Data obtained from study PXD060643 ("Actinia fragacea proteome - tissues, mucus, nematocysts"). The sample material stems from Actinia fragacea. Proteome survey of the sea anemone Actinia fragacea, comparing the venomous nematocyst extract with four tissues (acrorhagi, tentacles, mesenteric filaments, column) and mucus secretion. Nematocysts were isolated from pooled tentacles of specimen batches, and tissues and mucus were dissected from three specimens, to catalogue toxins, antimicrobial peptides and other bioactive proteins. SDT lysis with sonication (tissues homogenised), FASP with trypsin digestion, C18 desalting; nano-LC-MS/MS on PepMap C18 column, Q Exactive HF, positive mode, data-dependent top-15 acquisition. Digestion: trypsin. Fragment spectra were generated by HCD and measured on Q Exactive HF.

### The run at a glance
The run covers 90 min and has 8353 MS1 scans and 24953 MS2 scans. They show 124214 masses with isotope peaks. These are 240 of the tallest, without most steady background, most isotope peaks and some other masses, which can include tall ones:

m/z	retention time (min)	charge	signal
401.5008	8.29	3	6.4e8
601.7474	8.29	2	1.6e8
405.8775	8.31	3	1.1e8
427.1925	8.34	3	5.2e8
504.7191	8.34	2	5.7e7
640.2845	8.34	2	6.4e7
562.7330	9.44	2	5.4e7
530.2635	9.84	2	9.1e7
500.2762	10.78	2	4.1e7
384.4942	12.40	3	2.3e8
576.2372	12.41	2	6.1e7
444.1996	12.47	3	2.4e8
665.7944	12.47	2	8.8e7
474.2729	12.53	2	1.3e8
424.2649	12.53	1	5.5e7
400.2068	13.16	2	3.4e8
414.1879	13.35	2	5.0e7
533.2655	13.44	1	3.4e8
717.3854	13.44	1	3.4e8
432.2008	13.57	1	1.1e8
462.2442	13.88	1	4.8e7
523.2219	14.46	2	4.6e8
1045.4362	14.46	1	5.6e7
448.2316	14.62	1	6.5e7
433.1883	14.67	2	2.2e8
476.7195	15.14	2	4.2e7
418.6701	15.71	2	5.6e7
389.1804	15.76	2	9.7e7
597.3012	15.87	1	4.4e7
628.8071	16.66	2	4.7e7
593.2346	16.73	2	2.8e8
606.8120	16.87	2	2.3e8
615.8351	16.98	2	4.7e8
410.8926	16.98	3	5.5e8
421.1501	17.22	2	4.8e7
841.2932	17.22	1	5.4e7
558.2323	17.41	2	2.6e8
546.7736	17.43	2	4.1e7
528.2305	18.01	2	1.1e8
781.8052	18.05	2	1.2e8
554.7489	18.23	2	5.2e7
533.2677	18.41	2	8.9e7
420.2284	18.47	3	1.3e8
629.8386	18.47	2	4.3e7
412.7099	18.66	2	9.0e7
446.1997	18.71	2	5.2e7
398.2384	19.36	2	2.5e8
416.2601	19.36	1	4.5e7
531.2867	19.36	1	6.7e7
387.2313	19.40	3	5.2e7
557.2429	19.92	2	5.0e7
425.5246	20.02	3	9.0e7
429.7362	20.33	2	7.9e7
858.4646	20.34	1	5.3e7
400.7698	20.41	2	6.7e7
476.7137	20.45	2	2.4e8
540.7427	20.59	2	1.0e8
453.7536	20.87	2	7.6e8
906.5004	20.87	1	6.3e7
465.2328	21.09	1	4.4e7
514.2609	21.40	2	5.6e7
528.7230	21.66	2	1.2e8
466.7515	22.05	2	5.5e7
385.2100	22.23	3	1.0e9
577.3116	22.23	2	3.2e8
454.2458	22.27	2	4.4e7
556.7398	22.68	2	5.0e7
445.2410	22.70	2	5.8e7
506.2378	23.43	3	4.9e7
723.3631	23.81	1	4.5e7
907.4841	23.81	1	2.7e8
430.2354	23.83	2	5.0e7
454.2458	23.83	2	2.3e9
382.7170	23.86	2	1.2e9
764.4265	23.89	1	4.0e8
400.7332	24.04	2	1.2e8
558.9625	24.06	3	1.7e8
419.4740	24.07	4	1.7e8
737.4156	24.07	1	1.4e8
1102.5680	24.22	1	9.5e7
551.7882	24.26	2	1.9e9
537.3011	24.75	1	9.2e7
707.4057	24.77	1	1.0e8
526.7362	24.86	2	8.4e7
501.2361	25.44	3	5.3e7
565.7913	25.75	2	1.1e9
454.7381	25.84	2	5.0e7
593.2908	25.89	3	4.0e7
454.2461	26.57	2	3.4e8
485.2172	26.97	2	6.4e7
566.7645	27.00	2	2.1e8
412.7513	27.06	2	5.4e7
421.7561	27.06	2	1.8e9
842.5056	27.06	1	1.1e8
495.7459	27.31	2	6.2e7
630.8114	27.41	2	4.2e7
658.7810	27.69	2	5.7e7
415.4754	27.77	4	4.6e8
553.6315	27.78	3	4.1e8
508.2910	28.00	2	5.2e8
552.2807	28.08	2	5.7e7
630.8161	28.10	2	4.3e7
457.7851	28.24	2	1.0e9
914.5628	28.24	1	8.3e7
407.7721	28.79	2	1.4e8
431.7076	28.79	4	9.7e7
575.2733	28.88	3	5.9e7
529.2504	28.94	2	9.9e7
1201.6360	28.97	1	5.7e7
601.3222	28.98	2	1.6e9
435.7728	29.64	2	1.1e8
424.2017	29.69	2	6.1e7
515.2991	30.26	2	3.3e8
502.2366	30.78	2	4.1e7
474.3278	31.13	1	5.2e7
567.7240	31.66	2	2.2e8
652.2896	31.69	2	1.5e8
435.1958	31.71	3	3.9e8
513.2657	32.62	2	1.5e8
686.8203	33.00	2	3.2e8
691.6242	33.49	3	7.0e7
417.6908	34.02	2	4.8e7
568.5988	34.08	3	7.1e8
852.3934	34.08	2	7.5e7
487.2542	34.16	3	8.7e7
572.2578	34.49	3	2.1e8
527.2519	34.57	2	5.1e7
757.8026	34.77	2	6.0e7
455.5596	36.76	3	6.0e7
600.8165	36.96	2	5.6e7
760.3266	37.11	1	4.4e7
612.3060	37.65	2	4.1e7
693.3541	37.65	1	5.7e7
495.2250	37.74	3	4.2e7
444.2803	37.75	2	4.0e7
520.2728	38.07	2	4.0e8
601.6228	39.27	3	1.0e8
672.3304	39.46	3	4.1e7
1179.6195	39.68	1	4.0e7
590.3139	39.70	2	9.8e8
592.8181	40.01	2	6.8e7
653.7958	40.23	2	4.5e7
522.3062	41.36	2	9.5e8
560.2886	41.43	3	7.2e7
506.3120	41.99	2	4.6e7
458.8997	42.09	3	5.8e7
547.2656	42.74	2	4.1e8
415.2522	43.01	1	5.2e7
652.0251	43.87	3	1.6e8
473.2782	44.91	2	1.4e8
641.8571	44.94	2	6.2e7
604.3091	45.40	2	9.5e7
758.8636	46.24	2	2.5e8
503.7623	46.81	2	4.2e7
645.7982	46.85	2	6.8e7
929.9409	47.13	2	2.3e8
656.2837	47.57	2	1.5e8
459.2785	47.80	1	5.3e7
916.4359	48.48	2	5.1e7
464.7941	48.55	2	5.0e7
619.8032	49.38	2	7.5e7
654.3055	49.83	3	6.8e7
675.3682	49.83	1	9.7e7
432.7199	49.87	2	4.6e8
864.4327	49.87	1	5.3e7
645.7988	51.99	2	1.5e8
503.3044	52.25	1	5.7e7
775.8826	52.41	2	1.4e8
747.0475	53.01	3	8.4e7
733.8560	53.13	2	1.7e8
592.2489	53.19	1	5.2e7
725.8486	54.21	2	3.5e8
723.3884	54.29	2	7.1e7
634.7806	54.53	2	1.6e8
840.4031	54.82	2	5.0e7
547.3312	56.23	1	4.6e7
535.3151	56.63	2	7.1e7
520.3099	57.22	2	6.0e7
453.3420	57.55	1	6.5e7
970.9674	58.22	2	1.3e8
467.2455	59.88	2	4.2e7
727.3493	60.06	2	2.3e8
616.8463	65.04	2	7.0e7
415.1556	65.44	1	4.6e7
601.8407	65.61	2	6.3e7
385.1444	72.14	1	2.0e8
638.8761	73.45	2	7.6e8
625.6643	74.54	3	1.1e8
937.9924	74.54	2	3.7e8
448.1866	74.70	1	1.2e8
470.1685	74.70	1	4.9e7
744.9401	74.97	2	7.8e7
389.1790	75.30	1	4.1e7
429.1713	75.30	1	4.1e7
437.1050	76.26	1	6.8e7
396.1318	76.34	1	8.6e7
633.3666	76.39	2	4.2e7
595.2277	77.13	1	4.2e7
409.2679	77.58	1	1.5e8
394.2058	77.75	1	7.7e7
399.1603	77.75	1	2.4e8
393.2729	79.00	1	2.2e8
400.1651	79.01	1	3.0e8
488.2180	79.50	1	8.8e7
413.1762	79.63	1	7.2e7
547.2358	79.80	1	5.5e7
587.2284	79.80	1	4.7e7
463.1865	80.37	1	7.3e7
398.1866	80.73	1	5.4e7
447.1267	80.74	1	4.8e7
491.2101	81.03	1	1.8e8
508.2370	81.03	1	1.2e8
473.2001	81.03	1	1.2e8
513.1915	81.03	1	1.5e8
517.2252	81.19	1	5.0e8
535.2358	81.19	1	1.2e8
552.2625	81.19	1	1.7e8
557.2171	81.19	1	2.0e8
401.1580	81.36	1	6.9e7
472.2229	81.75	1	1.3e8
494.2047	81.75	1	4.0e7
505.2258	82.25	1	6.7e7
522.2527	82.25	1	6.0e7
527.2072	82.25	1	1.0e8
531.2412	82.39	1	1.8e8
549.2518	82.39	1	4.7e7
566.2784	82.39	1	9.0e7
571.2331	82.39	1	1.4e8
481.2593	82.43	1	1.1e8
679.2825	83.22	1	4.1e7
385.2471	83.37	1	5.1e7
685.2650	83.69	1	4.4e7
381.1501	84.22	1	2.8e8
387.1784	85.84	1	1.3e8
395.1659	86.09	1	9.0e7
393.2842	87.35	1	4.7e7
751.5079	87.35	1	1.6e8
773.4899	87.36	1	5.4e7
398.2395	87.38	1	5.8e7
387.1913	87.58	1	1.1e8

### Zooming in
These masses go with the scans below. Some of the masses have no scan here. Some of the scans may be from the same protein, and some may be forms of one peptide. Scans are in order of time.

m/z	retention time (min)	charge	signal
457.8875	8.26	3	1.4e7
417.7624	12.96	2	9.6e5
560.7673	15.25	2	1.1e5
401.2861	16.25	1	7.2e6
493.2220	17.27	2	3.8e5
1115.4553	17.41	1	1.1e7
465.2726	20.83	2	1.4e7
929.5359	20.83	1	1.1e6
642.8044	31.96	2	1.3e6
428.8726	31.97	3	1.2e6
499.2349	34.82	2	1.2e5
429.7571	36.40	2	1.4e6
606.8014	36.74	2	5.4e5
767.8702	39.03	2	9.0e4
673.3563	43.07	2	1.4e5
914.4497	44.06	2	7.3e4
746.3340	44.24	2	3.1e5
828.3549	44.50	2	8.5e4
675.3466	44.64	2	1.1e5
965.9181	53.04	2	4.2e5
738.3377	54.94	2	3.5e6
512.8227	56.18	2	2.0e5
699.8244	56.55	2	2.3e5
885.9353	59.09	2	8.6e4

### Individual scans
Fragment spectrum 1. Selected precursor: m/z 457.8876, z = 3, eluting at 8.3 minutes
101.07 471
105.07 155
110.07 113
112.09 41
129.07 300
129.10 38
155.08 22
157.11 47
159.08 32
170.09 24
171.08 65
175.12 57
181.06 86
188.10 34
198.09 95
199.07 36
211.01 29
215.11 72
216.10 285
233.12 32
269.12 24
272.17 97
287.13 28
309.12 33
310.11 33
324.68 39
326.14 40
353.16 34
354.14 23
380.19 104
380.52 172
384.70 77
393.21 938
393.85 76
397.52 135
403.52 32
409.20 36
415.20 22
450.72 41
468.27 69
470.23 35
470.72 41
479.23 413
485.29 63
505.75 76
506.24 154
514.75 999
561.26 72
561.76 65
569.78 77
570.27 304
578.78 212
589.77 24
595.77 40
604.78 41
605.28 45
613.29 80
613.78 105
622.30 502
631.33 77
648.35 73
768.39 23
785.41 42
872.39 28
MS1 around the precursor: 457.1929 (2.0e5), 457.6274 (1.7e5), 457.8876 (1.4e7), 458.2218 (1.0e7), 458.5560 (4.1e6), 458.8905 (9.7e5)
Annotated peaks: no ion series assigned
ID: not identified

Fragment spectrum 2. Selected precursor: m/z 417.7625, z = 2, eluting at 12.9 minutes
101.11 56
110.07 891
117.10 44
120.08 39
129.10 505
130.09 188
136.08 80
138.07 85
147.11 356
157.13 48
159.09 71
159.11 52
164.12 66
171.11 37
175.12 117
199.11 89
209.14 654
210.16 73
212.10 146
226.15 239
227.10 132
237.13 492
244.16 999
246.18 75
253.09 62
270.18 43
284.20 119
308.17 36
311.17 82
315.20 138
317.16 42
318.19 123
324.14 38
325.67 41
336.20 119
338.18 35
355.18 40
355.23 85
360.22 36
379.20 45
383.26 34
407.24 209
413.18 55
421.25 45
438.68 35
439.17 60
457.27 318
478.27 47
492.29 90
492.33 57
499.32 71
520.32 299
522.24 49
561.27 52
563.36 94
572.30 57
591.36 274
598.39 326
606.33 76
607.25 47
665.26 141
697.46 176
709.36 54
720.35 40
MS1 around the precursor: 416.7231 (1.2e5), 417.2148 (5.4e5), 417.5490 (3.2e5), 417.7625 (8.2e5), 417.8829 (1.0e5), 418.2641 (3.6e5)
Annotated peaks: 147.11 = y1+; 244.16 = y2+; 315.20 = y3+; 499.32 = y5+; 598.39 = y6+; 697.46 = y7+; 237.13 = b2+; 336.20 = b3+; 407.24 = b4+; 520.32 = b5+; 591.36 = b6+; 129.10 = y1-H2O+; 130.09 = y1-NH3+; 226.15 = y2-H2O+; 318.19 = b3-H2O+; 209.14 = a2+; 492.33 = a5+; 563.36 = a6+; 171.11 = internal VA; 270.18 = internal VVA; 284.20 = internal VAL; 355.23 = internal VALA; 383.26 = internal VVAL; 101.11 = imm K; 110.07 = imm H
ID: HVVALAPK
Confidence in the match: 0.99

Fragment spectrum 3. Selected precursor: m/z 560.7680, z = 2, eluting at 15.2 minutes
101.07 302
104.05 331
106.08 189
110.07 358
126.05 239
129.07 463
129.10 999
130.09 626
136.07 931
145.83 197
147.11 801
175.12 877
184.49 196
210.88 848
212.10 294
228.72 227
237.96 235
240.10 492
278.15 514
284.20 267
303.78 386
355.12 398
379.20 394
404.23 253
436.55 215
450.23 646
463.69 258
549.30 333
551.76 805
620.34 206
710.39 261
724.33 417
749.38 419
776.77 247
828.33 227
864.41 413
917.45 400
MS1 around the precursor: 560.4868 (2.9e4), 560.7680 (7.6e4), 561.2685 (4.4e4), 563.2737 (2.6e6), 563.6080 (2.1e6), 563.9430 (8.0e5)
Annotated peaks: 147.11 = y1+; 278.15 = y2+; 379.20 = y3+; 450.23 = y4+; 549.30 = y5+; 620.34 = y6+; 749.38 = y7+; 864.41 = y8+; 129.10 = y1-H2O+; 130.09 = y1-NH3+; 240.10 = b2-NH3+; 355.12 = b3-NH3+; 724.33 = b7-H2O+; 101.07 = a1+; 551.76 = p-H2O++; 104.05 = imm M
ID: QQDEAVATMK
Confidence in the match: 0.99

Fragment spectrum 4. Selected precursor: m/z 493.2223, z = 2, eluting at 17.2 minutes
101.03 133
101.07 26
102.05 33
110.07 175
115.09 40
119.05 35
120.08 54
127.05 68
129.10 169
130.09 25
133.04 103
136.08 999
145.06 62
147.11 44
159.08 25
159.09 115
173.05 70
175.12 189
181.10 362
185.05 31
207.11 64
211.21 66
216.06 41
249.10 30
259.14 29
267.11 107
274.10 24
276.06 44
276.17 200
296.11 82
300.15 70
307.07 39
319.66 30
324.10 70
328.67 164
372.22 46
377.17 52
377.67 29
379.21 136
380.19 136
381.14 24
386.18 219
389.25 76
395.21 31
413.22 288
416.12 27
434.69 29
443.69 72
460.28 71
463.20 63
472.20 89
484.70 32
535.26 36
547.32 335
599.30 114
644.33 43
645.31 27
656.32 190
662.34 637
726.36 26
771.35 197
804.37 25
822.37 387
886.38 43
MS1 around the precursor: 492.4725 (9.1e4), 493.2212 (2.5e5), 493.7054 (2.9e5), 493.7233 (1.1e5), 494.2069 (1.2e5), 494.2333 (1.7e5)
Annotated peaks: 175.12 = y1+; 276.17 = y2+; 389.25 = y3+; 460.28 = y4+; 547.32 = y5+; 662.34 = y6+; 822.37 = y7+; 324.10 = b2+; 259.14 = y2-NH3+; 372.22 = y3-NH3+; 644.33 = y6-H2O+; 645.31 = y6-NH3+; 804.37 = y7-H2O+; 296.11 = a2+; 159.08 = internal SA; 274.10 = internal DSA; 276.06 = internal C[+57.0215]D; 133.04 = imm C(cam); 136.08 = imm Y
ID: YC[+57.0215]DSALTR
Confidence in the match: 0.99

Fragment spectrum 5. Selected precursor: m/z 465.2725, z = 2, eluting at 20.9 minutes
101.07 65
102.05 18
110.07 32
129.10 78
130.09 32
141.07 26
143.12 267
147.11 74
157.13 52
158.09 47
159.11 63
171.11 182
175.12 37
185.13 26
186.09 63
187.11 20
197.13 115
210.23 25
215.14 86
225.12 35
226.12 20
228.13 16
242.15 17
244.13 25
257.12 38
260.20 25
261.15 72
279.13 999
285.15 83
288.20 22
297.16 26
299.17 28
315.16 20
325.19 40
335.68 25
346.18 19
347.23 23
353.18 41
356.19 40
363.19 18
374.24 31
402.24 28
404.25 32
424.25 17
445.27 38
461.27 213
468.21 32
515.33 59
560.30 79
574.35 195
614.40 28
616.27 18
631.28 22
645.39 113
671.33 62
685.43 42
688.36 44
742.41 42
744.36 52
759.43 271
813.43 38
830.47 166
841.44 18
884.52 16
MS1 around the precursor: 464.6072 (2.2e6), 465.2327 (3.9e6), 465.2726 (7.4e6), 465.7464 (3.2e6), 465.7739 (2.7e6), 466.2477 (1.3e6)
Annotated peaks: 147.11 = y1+; 260.20 = y2+; 347.23 = y3+; 404.25 = y4+; 461.27 = y5+; 574.35 = y6+; 645.39 = y7+; 759.43 = y8+; 830.47 = y9+; 171.11 = b2+; 285.15 = b3+; 356.19 = b4+; 129.10 = y1-H2O+; 130.09 = y1-NH3+; 742.41 = y8-NH3+; 143.12 = a2+; 228.13 = internal LGG; 242.15 = internal ALG; 257.12 = internal ANA; 299.17 = internal NAL; 315.16 = internal LGGS
ID: VANALGGSIK
Confidence in the match: 0.99

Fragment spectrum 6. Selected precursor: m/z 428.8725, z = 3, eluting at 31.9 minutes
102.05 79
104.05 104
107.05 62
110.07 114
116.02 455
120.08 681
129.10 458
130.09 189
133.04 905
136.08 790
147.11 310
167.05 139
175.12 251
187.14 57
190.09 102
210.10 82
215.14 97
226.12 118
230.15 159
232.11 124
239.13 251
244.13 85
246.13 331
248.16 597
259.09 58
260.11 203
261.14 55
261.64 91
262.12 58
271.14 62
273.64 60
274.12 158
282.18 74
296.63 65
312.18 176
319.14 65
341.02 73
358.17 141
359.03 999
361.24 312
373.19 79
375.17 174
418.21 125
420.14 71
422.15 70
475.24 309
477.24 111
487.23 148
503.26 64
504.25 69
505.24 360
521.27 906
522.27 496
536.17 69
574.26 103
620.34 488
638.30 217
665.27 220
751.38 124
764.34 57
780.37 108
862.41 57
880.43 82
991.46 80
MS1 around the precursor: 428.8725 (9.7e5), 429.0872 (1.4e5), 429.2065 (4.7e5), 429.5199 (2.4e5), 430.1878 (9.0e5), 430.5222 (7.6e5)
Annotated peaks: 147.11 = y1+; 248.16 = y2+; 361.24 = y3+; 521.27 = y4+; 261.14 = y4++; 620.34 = y5+; 780.37 = y6+; 244.13 = b2+; 358.17 = b4+; 505.24 = b5+; 665.27 = b6+; 764.34 = b7+; 129.10 = y1-H2O+; 130.09 = y1-NH3+; 230.15 = y2-H2O+; 503.26 = y4-H2O+; 504.25 = y4-NH3+; 226.12 = b2-H2O+; 487.23 = b5-H2O+; 477.24 = a5+; 262.12 = internal GGF; 373.19 = internal VC[+57.0215]L; 375.17 = internal C[+57.0215]LT; 420.14 = internal C[+57.0215]VC[+57.0215]; 422.15 = internal GGFC[+57.0215]; 120.08 = imm F; 133.04 = imm C(cam)
ID: DKGGFC[+57.0215]VC[+57.0215]LTK
Confidence in the match: 0.99

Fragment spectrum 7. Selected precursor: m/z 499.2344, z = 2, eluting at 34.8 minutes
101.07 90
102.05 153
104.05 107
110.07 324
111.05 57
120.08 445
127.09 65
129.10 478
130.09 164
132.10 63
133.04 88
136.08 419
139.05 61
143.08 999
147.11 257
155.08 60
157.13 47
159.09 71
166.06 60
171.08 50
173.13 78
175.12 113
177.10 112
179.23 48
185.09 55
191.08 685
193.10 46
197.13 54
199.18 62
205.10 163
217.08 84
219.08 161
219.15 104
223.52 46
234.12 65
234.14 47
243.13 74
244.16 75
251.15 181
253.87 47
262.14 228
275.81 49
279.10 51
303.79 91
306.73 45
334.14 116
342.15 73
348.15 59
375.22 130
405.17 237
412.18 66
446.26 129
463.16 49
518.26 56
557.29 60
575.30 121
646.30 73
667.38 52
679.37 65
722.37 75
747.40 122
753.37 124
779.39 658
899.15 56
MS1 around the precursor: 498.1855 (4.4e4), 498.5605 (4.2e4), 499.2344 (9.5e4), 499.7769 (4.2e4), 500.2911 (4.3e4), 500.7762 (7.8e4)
Annotated peaks: 147.11 = y1+; 262.14 = y2+; 375.22 = y3+; 446.26 = y4+; 575.30 = y5+; 722.37 = y6+; 779.39 = y7+; 219.08 = b2+; 129.10 = y1-H2O+; 130.09 = y1-NH3+; 557.29 = y5-H2O+; 191.08 = a2+; 334.14 = internal GFE; 348.15 = internal FEA; 405.17 = internal GFEA; 102.05 = imm E; 104.05 = imm M; 120.08 = imm F
ID: SMGFEAIDK
Confidence in the match: 0.99

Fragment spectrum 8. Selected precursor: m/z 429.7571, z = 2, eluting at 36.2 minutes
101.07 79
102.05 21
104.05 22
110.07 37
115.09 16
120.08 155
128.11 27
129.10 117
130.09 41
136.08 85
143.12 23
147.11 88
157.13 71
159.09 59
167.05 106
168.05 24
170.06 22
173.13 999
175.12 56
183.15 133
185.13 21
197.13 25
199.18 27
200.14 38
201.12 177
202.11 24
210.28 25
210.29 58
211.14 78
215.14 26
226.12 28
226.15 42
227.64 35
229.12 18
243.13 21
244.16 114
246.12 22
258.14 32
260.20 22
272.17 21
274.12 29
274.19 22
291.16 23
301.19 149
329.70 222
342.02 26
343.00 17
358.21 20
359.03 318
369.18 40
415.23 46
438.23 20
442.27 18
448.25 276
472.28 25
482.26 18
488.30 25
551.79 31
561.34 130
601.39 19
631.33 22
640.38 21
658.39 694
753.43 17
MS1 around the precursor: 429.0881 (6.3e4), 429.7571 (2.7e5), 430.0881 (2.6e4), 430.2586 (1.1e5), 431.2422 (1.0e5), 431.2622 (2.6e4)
Annotated peaks: 147.11 = y1+; 244.16 = y2+; 301.19 = y3+; 448.25 = y4+; 561.34 = y5+; 658.39 = y6+; 329.70 = y6++; 201.12 = b2+; 129.10 = y1-H2O+; 130.09 = y1-NH3+; 226.15 = y2-H2O+; 173.13 = a2+; 183.15 = internal PL-CO; 197.13 = internal VP; 211.14 = internal PL; 358.21 = internal PLF; 415.23 = internal PLFG; 120.08 = imm F
ID: TVPLFGPK
Confidence in the match: 0.95

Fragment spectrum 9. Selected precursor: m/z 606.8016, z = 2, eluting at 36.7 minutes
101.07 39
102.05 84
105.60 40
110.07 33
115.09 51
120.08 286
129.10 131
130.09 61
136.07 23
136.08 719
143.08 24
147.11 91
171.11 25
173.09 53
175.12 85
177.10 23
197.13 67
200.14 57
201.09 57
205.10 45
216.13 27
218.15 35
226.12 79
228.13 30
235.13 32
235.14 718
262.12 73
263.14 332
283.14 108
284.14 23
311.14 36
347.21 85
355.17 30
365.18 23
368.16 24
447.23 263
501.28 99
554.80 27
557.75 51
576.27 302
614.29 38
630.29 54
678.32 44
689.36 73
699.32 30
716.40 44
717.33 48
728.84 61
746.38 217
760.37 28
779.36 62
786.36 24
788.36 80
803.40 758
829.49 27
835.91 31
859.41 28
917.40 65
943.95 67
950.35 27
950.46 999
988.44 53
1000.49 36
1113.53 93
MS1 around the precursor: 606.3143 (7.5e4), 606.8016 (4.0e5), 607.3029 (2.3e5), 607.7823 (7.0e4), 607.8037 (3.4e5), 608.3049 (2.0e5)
Annotated peaks: 175.12 = y1+; 447.23 = y5+; 576.27 = y6+; 689.36 = y7+; 746.38 = y8+; 803.40 = y9+; 950.46 = y10+; 1113.53 = y11+; 263.14 = b2+; 235.14 = a2+; 171.11 = internal GI; 177.10 = internal FG-CO; 205.10 = internal FG; 228.13 = internal GGI; 262.12 = internal FGG; 283.14 = internal YF-CO; 311.14 = internal YF; 368.16 = internal YFG; 102.05 = imm E; 120.08 = imm F; 136.08 = imm Y
ID: VYFGGIEGGGTR
Confidence in the match: 0.99

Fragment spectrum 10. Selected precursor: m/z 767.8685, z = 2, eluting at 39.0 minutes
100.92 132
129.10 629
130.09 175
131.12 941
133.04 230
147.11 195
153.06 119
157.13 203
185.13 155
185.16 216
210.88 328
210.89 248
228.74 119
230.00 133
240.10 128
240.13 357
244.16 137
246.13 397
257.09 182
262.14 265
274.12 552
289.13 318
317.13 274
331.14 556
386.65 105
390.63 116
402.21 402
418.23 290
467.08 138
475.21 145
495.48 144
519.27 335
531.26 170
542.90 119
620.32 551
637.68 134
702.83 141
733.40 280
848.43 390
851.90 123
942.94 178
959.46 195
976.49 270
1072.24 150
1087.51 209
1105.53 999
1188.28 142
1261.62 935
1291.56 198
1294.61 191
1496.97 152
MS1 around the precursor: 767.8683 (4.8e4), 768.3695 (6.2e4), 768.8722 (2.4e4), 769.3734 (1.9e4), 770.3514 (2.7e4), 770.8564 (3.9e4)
Annotated peaks: 147.11 = y1+; 262.14 = y2+; 418.23 = y4+; 519.27 = y5+; 620.32 = y6+; 733.40 = y7+; 848.43 = y8+; 976.49 = y9+; 1105.53 = y10+; 1261.62 = y12+; 274.12 = b2+; 331.14 = b3+; 129.10 = y1-H2O+; 130.09 = y1-NH3+; 959.46 = y9-NH3+; 1087.51 = y10-H2O+; 246.13 = a2+; 317.13 = internal C[+57.0215]GV; 133.04 = imm C(cam)
ID: LC[+57.0215]GVEQDLTTGVDK
Confidence in the match: 0.99

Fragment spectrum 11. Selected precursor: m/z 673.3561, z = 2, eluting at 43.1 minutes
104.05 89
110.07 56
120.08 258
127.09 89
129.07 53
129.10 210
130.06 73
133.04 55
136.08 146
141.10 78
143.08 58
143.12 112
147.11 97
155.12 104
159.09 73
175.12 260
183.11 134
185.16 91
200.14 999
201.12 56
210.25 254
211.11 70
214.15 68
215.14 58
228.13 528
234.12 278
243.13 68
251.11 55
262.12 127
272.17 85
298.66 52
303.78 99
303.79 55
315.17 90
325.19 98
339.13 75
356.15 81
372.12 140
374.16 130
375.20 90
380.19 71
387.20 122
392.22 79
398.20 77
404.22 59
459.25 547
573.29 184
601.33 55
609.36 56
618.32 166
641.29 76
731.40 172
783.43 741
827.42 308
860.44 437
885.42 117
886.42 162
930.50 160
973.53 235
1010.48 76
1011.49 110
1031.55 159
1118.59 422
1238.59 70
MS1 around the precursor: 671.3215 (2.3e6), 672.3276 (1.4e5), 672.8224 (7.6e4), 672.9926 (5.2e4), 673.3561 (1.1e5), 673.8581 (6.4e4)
Annotated peaks: 147.11 = y1+; 459.25 = y5+; 573.29 = y6+; 783.43 = y8+; 392.22 = y8++; 930.50 = y9+; 1031.55 = y10+; 1118.59 = y11+; 228.13 = b2+; 315.17 = b3+; 129.10 = y1-H2O+; 211.11 = b2-NH3+; 398.20 = b4-H2O+; 200.14 = a2+; 183.11 = internal IS-H2O; 201.12 = internal IS; 325.19 = internal PLN; 120.08 = imm F
ID: NISTFPLNPGGTK
Confidence in the match: 0.99

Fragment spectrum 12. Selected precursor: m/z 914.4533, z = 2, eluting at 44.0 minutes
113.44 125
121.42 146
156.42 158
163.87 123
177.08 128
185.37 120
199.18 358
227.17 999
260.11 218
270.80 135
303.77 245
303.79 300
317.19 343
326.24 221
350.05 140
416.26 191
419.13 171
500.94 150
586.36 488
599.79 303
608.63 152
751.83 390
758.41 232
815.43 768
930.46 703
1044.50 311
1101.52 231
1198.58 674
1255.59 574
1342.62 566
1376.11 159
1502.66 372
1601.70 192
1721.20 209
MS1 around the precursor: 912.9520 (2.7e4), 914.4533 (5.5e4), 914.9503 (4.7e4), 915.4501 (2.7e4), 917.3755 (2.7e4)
Annotated peaks: 317.19 = y3+; 416.26 = y4+; 586.36 = y6+; 758.41 = y8+; 815.43 = y9+; 930.46 = y10+; 1044.50 = y11+; 1101.52 = y12+; 1198.58 = y13+; 599.79 = y13++; 1255.59 = y14+; 1342.62 = y15+; 1502.66 = y16+; 751.83 = y16++; 227.17 = b2+; 326.24 = b3+; 199.18 = a2+; 260.11 = internal VC[+57.0215]
ID: ILVC[+57.0215]SGPGNN[+0.9840]GGDGLVAAR
Confidence in the match: 0.99

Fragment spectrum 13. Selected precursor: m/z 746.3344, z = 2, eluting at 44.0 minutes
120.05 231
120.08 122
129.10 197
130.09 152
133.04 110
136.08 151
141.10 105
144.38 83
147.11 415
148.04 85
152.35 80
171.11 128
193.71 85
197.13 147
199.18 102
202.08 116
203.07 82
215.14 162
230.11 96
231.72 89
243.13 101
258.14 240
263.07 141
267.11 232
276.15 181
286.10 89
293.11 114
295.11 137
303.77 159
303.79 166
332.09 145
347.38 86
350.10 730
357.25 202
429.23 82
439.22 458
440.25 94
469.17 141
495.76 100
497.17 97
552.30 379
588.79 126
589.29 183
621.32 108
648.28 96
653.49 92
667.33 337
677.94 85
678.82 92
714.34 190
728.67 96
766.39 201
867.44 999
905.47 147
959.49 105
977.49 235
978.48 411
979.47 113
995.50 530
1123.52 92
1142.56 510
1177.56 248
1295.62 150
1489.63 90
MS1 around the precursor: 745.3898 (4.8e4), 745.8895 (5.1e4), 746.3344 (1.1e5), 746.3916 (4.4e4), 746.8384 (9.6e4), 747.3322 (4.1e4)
Annotated peaks: 147.11 = y1+; 276.15 = y2+; 439.22 = y3+; 552.30 = y4+; 667.33 = y5+; 766.39 = y6+; 867.44 = y7+; 995.50 = y8+; 1142.56 = y9+; 203.07 = b2+; 350.10 = b3+; 497.17 = b4+; 129.10 = y1-H2O+; 130.09 = y1-NH3+; 258.14 = y2-H2O+; 977.49 = y8-H2O+; 978.48 = y8-NH3+; 286.10 = b3-CH4SO+; 332.09 = b3-H2O+; 469.17 = a4+; 714.34 = p-CH4SO++; 230.11 = internal QT; 263.07 = internal DM[+15.9949]; 267.11 = internal M[+15.9949]F-CO; 293.11 = internal YE; 295.11 = internal M[+15.9949]F; 429.23 = internal TVDL; 120.08 = imm F; 136.08 = imm Y
ID: SDM[+15.9949]FQTVDLYEK
Confidence in the match: 0.99

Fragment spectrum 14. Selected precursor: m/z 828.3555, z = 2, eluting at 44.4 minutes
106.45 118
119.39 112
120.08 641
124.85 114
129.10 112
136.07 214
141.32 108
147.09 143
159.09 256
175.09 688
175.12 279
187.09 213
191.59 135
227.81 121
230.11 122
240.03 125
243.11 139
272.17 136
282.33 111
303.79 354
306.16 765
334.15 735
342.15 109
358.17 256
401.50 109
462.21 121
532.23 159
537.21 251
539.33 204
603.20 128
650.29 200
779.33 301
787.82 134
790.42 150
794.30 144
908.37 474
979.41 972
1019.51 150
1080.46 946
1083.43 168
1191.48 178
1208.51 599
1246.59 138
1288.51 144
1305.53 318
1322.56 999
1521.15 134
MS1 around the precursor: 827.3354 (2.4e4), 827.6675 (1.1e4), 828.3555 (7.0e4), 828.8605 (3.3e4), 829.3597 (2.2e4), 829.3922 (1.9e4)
Annotated peaks: 175.12 = y1+; 537.21 = y4+; 650.29 = y5+; 779.33 = y6+; 908.37 = y7+; 979.41 = y8+; 1080.46 = y9+; 1208.51 = y10+; 1322.56 = y11+; 334.15 = b2+; 1191.48 = y10-NH3+; 1305.53 = y11-NH3+; 306.16 = a2+; 230.11 = internal QT; 243.11 = internal NQ; 120.08 = imm F; 159.09 = imm W
ID: FWNQTAEELC[+57.0215]SDR
Confidence in the match: 0.99

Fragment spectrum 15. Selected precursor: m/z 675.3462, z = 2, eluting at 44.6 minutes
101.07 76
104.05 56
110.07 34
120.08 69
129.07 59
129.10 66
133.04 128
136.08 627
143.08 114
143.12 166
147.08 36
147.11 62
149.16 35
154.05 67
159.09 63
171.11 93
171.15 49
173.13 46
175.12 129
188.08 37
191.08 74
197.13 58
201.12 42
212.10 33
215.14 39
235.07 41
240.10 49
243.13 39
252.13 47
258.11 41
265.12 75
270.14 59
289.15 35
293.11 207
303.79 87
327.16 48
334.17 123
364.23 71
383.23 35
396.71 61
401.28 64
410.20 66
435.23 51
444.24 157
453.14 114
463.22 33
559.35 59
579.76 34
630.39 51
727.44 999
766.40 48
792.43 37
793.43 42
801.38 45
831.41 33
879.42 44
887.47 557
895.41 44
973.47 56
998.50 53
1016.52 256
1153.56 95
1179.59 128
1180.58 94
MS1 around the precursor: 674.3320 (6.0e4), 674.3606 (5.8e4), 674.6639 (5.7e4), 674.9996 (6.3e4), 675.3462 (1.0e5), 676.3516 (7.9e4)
Annotated peaks: 175.12 = y1+; 401.28 = y3+; 559.35 = y5+; 630.39 = y6+; 727.44 = y7+; 364.23 = y7++; 887.47 = y8+; 444.24 = y8++; 1016.52 = y9+; 171.11 = b2+; 334.17 = b3+; 463.22 = b4+; 435.23 = y8-H2O++; 998.50 = y9-H2O+; 143.12 = a2+; 101.07 = internal AG-CO; 129.07 = internal AG; 197.13 = internal TI-H2O; 215.14 = internal TI; 265.12 = internal YE-CO; 293.11 = internal YE; 327.16 = internal PAGT; 453.14 = internal YEC[+57.0215]; 133.04 = imm C(cam); 136.08 = imm Y
ID: GIYEC[+57.0215]PAGTILR
Confidence in the match: 0.99

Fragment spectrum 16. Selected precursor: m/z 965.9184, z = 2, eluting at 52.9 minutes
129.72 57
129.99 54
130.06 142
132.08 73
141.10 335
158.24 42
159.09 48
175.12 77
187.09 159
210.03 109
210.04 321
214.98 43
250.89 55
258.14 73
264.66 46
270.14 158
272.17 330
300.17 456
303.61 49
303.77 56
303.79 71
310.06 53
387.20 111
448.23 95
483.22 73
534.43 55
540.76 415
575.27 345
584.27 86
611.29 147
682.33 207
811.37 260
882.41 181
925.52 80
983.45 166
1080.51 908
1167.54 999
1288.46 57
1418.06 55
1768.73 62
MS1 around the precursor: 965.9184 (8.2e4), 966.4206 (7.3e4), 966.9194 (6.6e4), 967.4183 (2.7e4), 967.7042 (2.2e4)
Annotated peaks: no ion series assigned
ID: no peptide assigned

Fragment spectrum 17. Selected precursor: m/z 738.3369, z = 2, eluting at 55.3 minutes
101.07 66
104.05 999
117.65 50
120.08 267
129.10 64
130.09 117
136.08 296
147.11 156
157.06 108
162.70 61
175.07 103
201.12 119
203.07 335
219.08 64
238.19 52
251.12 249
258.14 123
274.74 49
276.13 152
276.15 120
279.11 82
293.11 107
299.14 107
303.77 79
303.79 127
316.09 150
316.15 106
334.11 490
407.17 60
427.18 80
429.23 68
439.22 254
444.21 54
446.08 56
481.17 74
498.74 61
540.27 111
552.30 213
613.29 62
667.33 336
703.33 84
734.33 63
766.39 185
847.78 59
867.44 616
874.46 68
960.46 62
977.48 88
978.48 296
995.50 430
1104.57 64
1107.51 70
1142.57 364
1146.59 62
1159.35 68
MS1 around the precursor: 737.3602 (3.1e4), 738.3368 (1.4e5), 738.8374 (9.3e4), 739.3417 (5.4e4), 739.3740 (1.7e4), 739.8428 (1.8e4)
Compared with scan 13, the neutral mass is about 15.99 Da lighter. Recurring here: that scan's y2+, y3+, y4+, y5+, y6+, y7+, y8+ and y9+. Shifted by that mass: that scan's b3+ to 334.11, b4+ to 481.17.
Annotated peaks: 147.11 = y1+; 276.15 = y2+; 439.22 = y3+; 552.30 = y4+; 667.33 = y5+; 766.39 = y6+; 867.44 = y7+; 995.50 = y8+; 1142.57 = y9+; 203.07 = b2+; 334.11 = b3+; 481.17 = b4+; 129.10 = y1-H2O+; 130.09 = y1-NH3+; 258.14 = y2-H2O+; 977.48 = y8-H2O+; 978.48 = y8-NH3+; 316.09 = b3-H2O+; 175.07 = a2+; 201.12 = internal TV; 251.12 = internal MF-CO; 276.13 = internal FQ; 279.11 = internal MF; 293.11 = internal YE; 316.15 = internal TVD; 407.17 = internal MFQ; 429.23 = internal TVDL; 444.21 = internal QTVD; 101.07 = imm Q; 104.05 = imm M; 120.08 = imm F; 136.08 = imm Y
ID: SDMFQTVDLYEK
Confidence in the match: 0.99

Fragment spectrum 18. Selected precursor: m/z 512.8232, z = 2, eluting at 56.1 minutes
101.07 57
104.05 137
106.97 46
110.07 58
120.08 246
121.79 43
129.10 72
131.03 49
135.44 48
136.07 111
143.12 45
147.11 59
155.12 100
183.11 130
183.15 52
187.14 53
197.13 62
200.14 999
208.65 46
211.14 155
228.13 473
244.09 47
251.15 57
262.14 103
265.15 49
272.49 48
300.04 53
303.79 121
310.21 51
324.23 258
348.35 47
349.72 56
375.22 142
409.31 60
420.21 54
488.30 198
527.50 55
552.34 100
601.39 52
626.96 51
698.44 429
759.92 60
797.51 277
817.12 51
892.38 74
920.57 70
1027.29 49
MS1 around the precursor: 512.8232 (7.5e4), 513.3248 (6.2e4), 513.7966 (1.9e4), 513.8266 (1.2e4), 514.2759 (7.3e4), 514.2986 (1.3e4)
Annotated peaks: 147.11 = y1+; 262.14 = y2+; 375.22 = y3+; 488.30 = y4+; 601.39 = y5+; 698.44 = y6+; 349.72 = y6++; 797.51 = y7+; 228.13 = b2+; 129.10 = y1-H2O+; 200.14 = a2+; 183.15 = internal PL-CO; 197.13 = internal VP; 211.14 = internal PL; 310.21 = internal IVP; 324.23 = internal PLL; 552.34 = internal PLLLD
ID: NIVPLLLDK
Confidence in the match: 0.99

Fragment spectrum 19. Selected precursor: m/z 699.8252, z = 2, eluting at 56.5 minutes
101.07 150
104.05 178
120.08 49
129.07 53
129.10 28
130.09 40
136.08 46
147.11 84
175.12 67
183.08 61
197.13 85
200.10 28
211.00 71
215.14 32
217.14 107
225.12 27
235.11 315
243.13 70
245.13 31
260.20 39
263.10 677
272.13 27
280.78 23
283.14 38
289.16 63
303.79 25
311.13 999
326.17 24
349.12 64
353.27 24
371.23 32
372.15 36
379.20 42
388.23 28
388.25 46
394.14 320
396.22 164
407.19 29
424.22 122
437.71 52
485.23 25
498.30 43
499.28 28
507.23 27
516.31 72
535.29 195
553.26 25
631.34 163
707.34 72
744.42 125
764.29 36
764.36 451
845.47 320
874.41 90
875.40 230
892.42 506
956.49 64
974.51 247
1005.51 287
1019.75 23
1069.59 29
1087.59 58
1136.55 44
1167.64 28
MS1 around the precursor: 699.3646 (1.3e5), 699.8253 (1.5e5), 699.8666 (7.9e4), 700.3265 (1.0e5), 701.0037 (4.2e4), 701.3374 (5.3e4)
Annotated peaks: 175.12 = y1+; 289.16 = y2+; 388.23 = y3+; 535.29 = y4+; 707.34 = y6+; 764.36 = y7+; 892.42 = y8+; 1005.51 = y9+; 1136.55 = y10+; 263.10 = b2+; 394.14 = b3+; 507.23 = b4+; 272.13 = y2-NH3+; 874.41 = y8-H2O+; 875.40 = y8-NH3+; 437.71 = y8-H2O++; 235.11 = a2+; 217.14 = internal MI-CO; 245.13 = internal MI; 101.07 = imm Q; 104.05 = imm M; 120.08 = imm F
ID: DFMIQGGDFVNR
Confidence in the match: 0.99

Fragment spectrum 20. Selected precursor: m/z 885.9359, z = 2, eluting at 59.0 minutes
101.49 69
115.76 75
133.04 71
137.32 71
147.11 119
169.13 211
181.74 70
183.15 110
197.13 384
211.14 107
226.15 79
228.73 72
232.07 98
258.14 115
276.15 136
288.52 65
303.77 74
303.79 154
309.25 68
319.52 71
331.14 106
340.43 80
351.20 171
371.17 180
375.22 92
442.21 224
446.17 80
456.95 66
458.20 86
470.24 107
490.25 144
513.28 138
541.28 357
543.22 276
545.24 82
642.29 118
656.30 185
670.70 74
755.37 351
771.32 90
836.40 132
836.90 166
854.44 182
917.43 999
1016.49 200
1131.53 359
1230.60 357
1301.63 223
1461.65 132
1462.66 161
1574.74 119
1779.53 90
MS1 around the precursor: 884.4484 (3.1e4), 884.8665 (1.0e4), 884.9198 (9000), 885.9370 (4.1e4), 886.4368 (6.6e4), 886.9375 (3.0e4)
Annotated peaks: 147.11 = y1+; 276.15 = y2+; 375.22 = y3+; 490.25 = y4+; 917.43 = y8+; 1016.49 = y9+; 1131.53 = y10+; 1230.60 = y11+; 1301.63 = y12+; 1461.65 = y13+; 1574.74 = y14+; 836.40 = y15++; 197.13 = b2+; 470.24 = b4+; 541.28 = b5+; 755.37 = b7+; 854.44 = b8+; 258.14 = y2-H2O+; 169.13 = a2+; 513.28 = a5+; 183.15 = internal PL-CO; 211.14 = internal PL; 232.07 = internal C[+57.0215]A; 331.14 = internal C[+57.0215]AV; 371.17 = internal PLC[+57.0215]; 442.21 = internal PLC[+57.0215]A; 446.17 = internal C[+57.0215]AVD; 458.20 = internal GWDV; 543.22 = internal PSGWD; 642.29 = internal PSGWDV; 656.30 = internal PLC[+57.0215]AVD; 133.04 = imm C(cam); 836.90 = y15++ M+1; 1462.66 = y13+ M+1
ID: VPLC[+57.0215]AVDVPSGWDVEK
Confidence in the match: 0.99

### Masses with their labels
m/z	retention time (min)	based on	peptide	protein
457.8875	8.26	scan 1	unknown	-
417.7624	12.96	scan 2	HVVALAPK	N-acetyl-D-glucosamine kinase (A0A6P8IJX4)
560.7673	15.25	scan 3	QQDEAVATMK	N-acetyl-D-glucosamine kinase (A0A6P8IJX4)
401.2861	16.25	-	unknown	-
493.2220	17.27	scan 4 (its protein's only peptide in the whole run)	YC[+57.0215]DSALTR	Papilin-like (A0A6P8IU41) (rests on one peptide)
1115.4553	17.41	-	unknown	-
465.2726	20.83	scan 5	VANALGGSIK	Transgelin (A0A6P8HBT5)
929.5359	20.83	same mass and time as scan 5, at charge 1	VANALGGSIK	Transgelin (A0A6P8HBT5)
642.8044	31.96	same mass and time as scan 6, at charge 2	DKGGFC[+57.0215]VC[+57.0215]LTK	Profilin (A0A6P8IC35)
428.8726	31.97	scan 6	DKGGFC[+57.0215]VC[+57.0215]LTK	Profilin (A0A6P8IC35)
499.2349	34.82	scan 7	SMGFEAIDK	Arginine kinase-like (A0A6P8J6I9)
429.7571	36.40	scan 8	TVPLFGPK	Calponin-1-like (A0A6P8ILU0)
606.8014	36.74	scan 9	VYFGGIEGGGTR	N-acetyl-D-glucosamine kinase (A0A6P8IJX4)
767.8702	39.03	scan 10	LC[+57.0215]GVEQDLTTGVDK	Syntaxin-binding protein 1-like isoform X1 (A0A6P8IPR0)
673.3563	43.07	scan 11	NISTFPLNPGGTK	Arginine kinase-like (A0A6P8J6I9)
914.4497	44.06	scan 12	ILVC[+57.0215]SGPGNN[+0.9840]GGDGLVAAR	NAD(P)H-hydrate epimerase (A0A6P8H803)
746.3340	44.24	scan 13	SDM[+15.9949]FQTVDLYEK	Transgelin (A0A6P8HBT5)
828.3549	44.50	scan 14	FWNQTAEELC[+57.0215]SDR	Uncharacterized protein LOC116300603 (A0A6P8ICM1)
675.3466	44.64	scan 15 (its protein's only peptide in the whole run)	GIYEC[+57.0215]PAGTILR	Argininosuccinate synthase (A0A6P8J0R4) (rests on one peptide)
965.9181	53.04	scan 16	unknown	-
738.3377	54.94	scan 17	SDMFQTVDLYEK	Transgelin (A0A6P8HBT5)
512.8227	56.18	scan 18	NIVPLLLDK	Syntaxin-binding protein 1-like isoform X1 (A0A6P8IPR0)
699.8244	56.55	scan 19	DFMIQGGDFVNR	Peptidyl-prolyl cis-trans isomerase (A0A6P8H1B5)
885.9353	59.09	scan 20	VPLC[+57.0215]AVDVPSGWDVEK	NAD(P)H-hydrate epimerase (A0A6P8H803)

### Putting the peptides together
- Scans 2, 3 and 9: 3 peptides of N-acetyl-D-glucosamine kinase (LOC116301978, A0A6P8IJX4, Actinia tenebrosa). These scans cover residues 7-18, 87-96 and 250-257 of its 344 residues.
- Scans 5, 13 and 17: 2 peptides of Transgelin (LOC116290234, A0A6P8HBT5, Actinia tenebrosa). These scans cover residues 65-74 and 103-114 of its 195 residues.
- Scans 7 and 11: 2 peptides of Arginine kinase-like (LOC116308988, A0A6P8J6I9, Actinia tenebrosa). These scans cover residues 145-157 and 316-324 of its 425 residues.
- Scans 10 and 18: 2 peptides of Syntaxin-binding protein 1-like isoform X1 (LOC116303454, A0A6P8IPR0, Actinia tenebrosa). These scans cover residues 361-374 and 385-393 of its 587 residues.
- Scans 12 and 20: 2 peptides of NAD(P)H-hydrate epimerase (LOC116286251, A0A6P8H803, Actinia tenebrosa). These scans cover residues 95-113 and 195-210 of its 272 residues.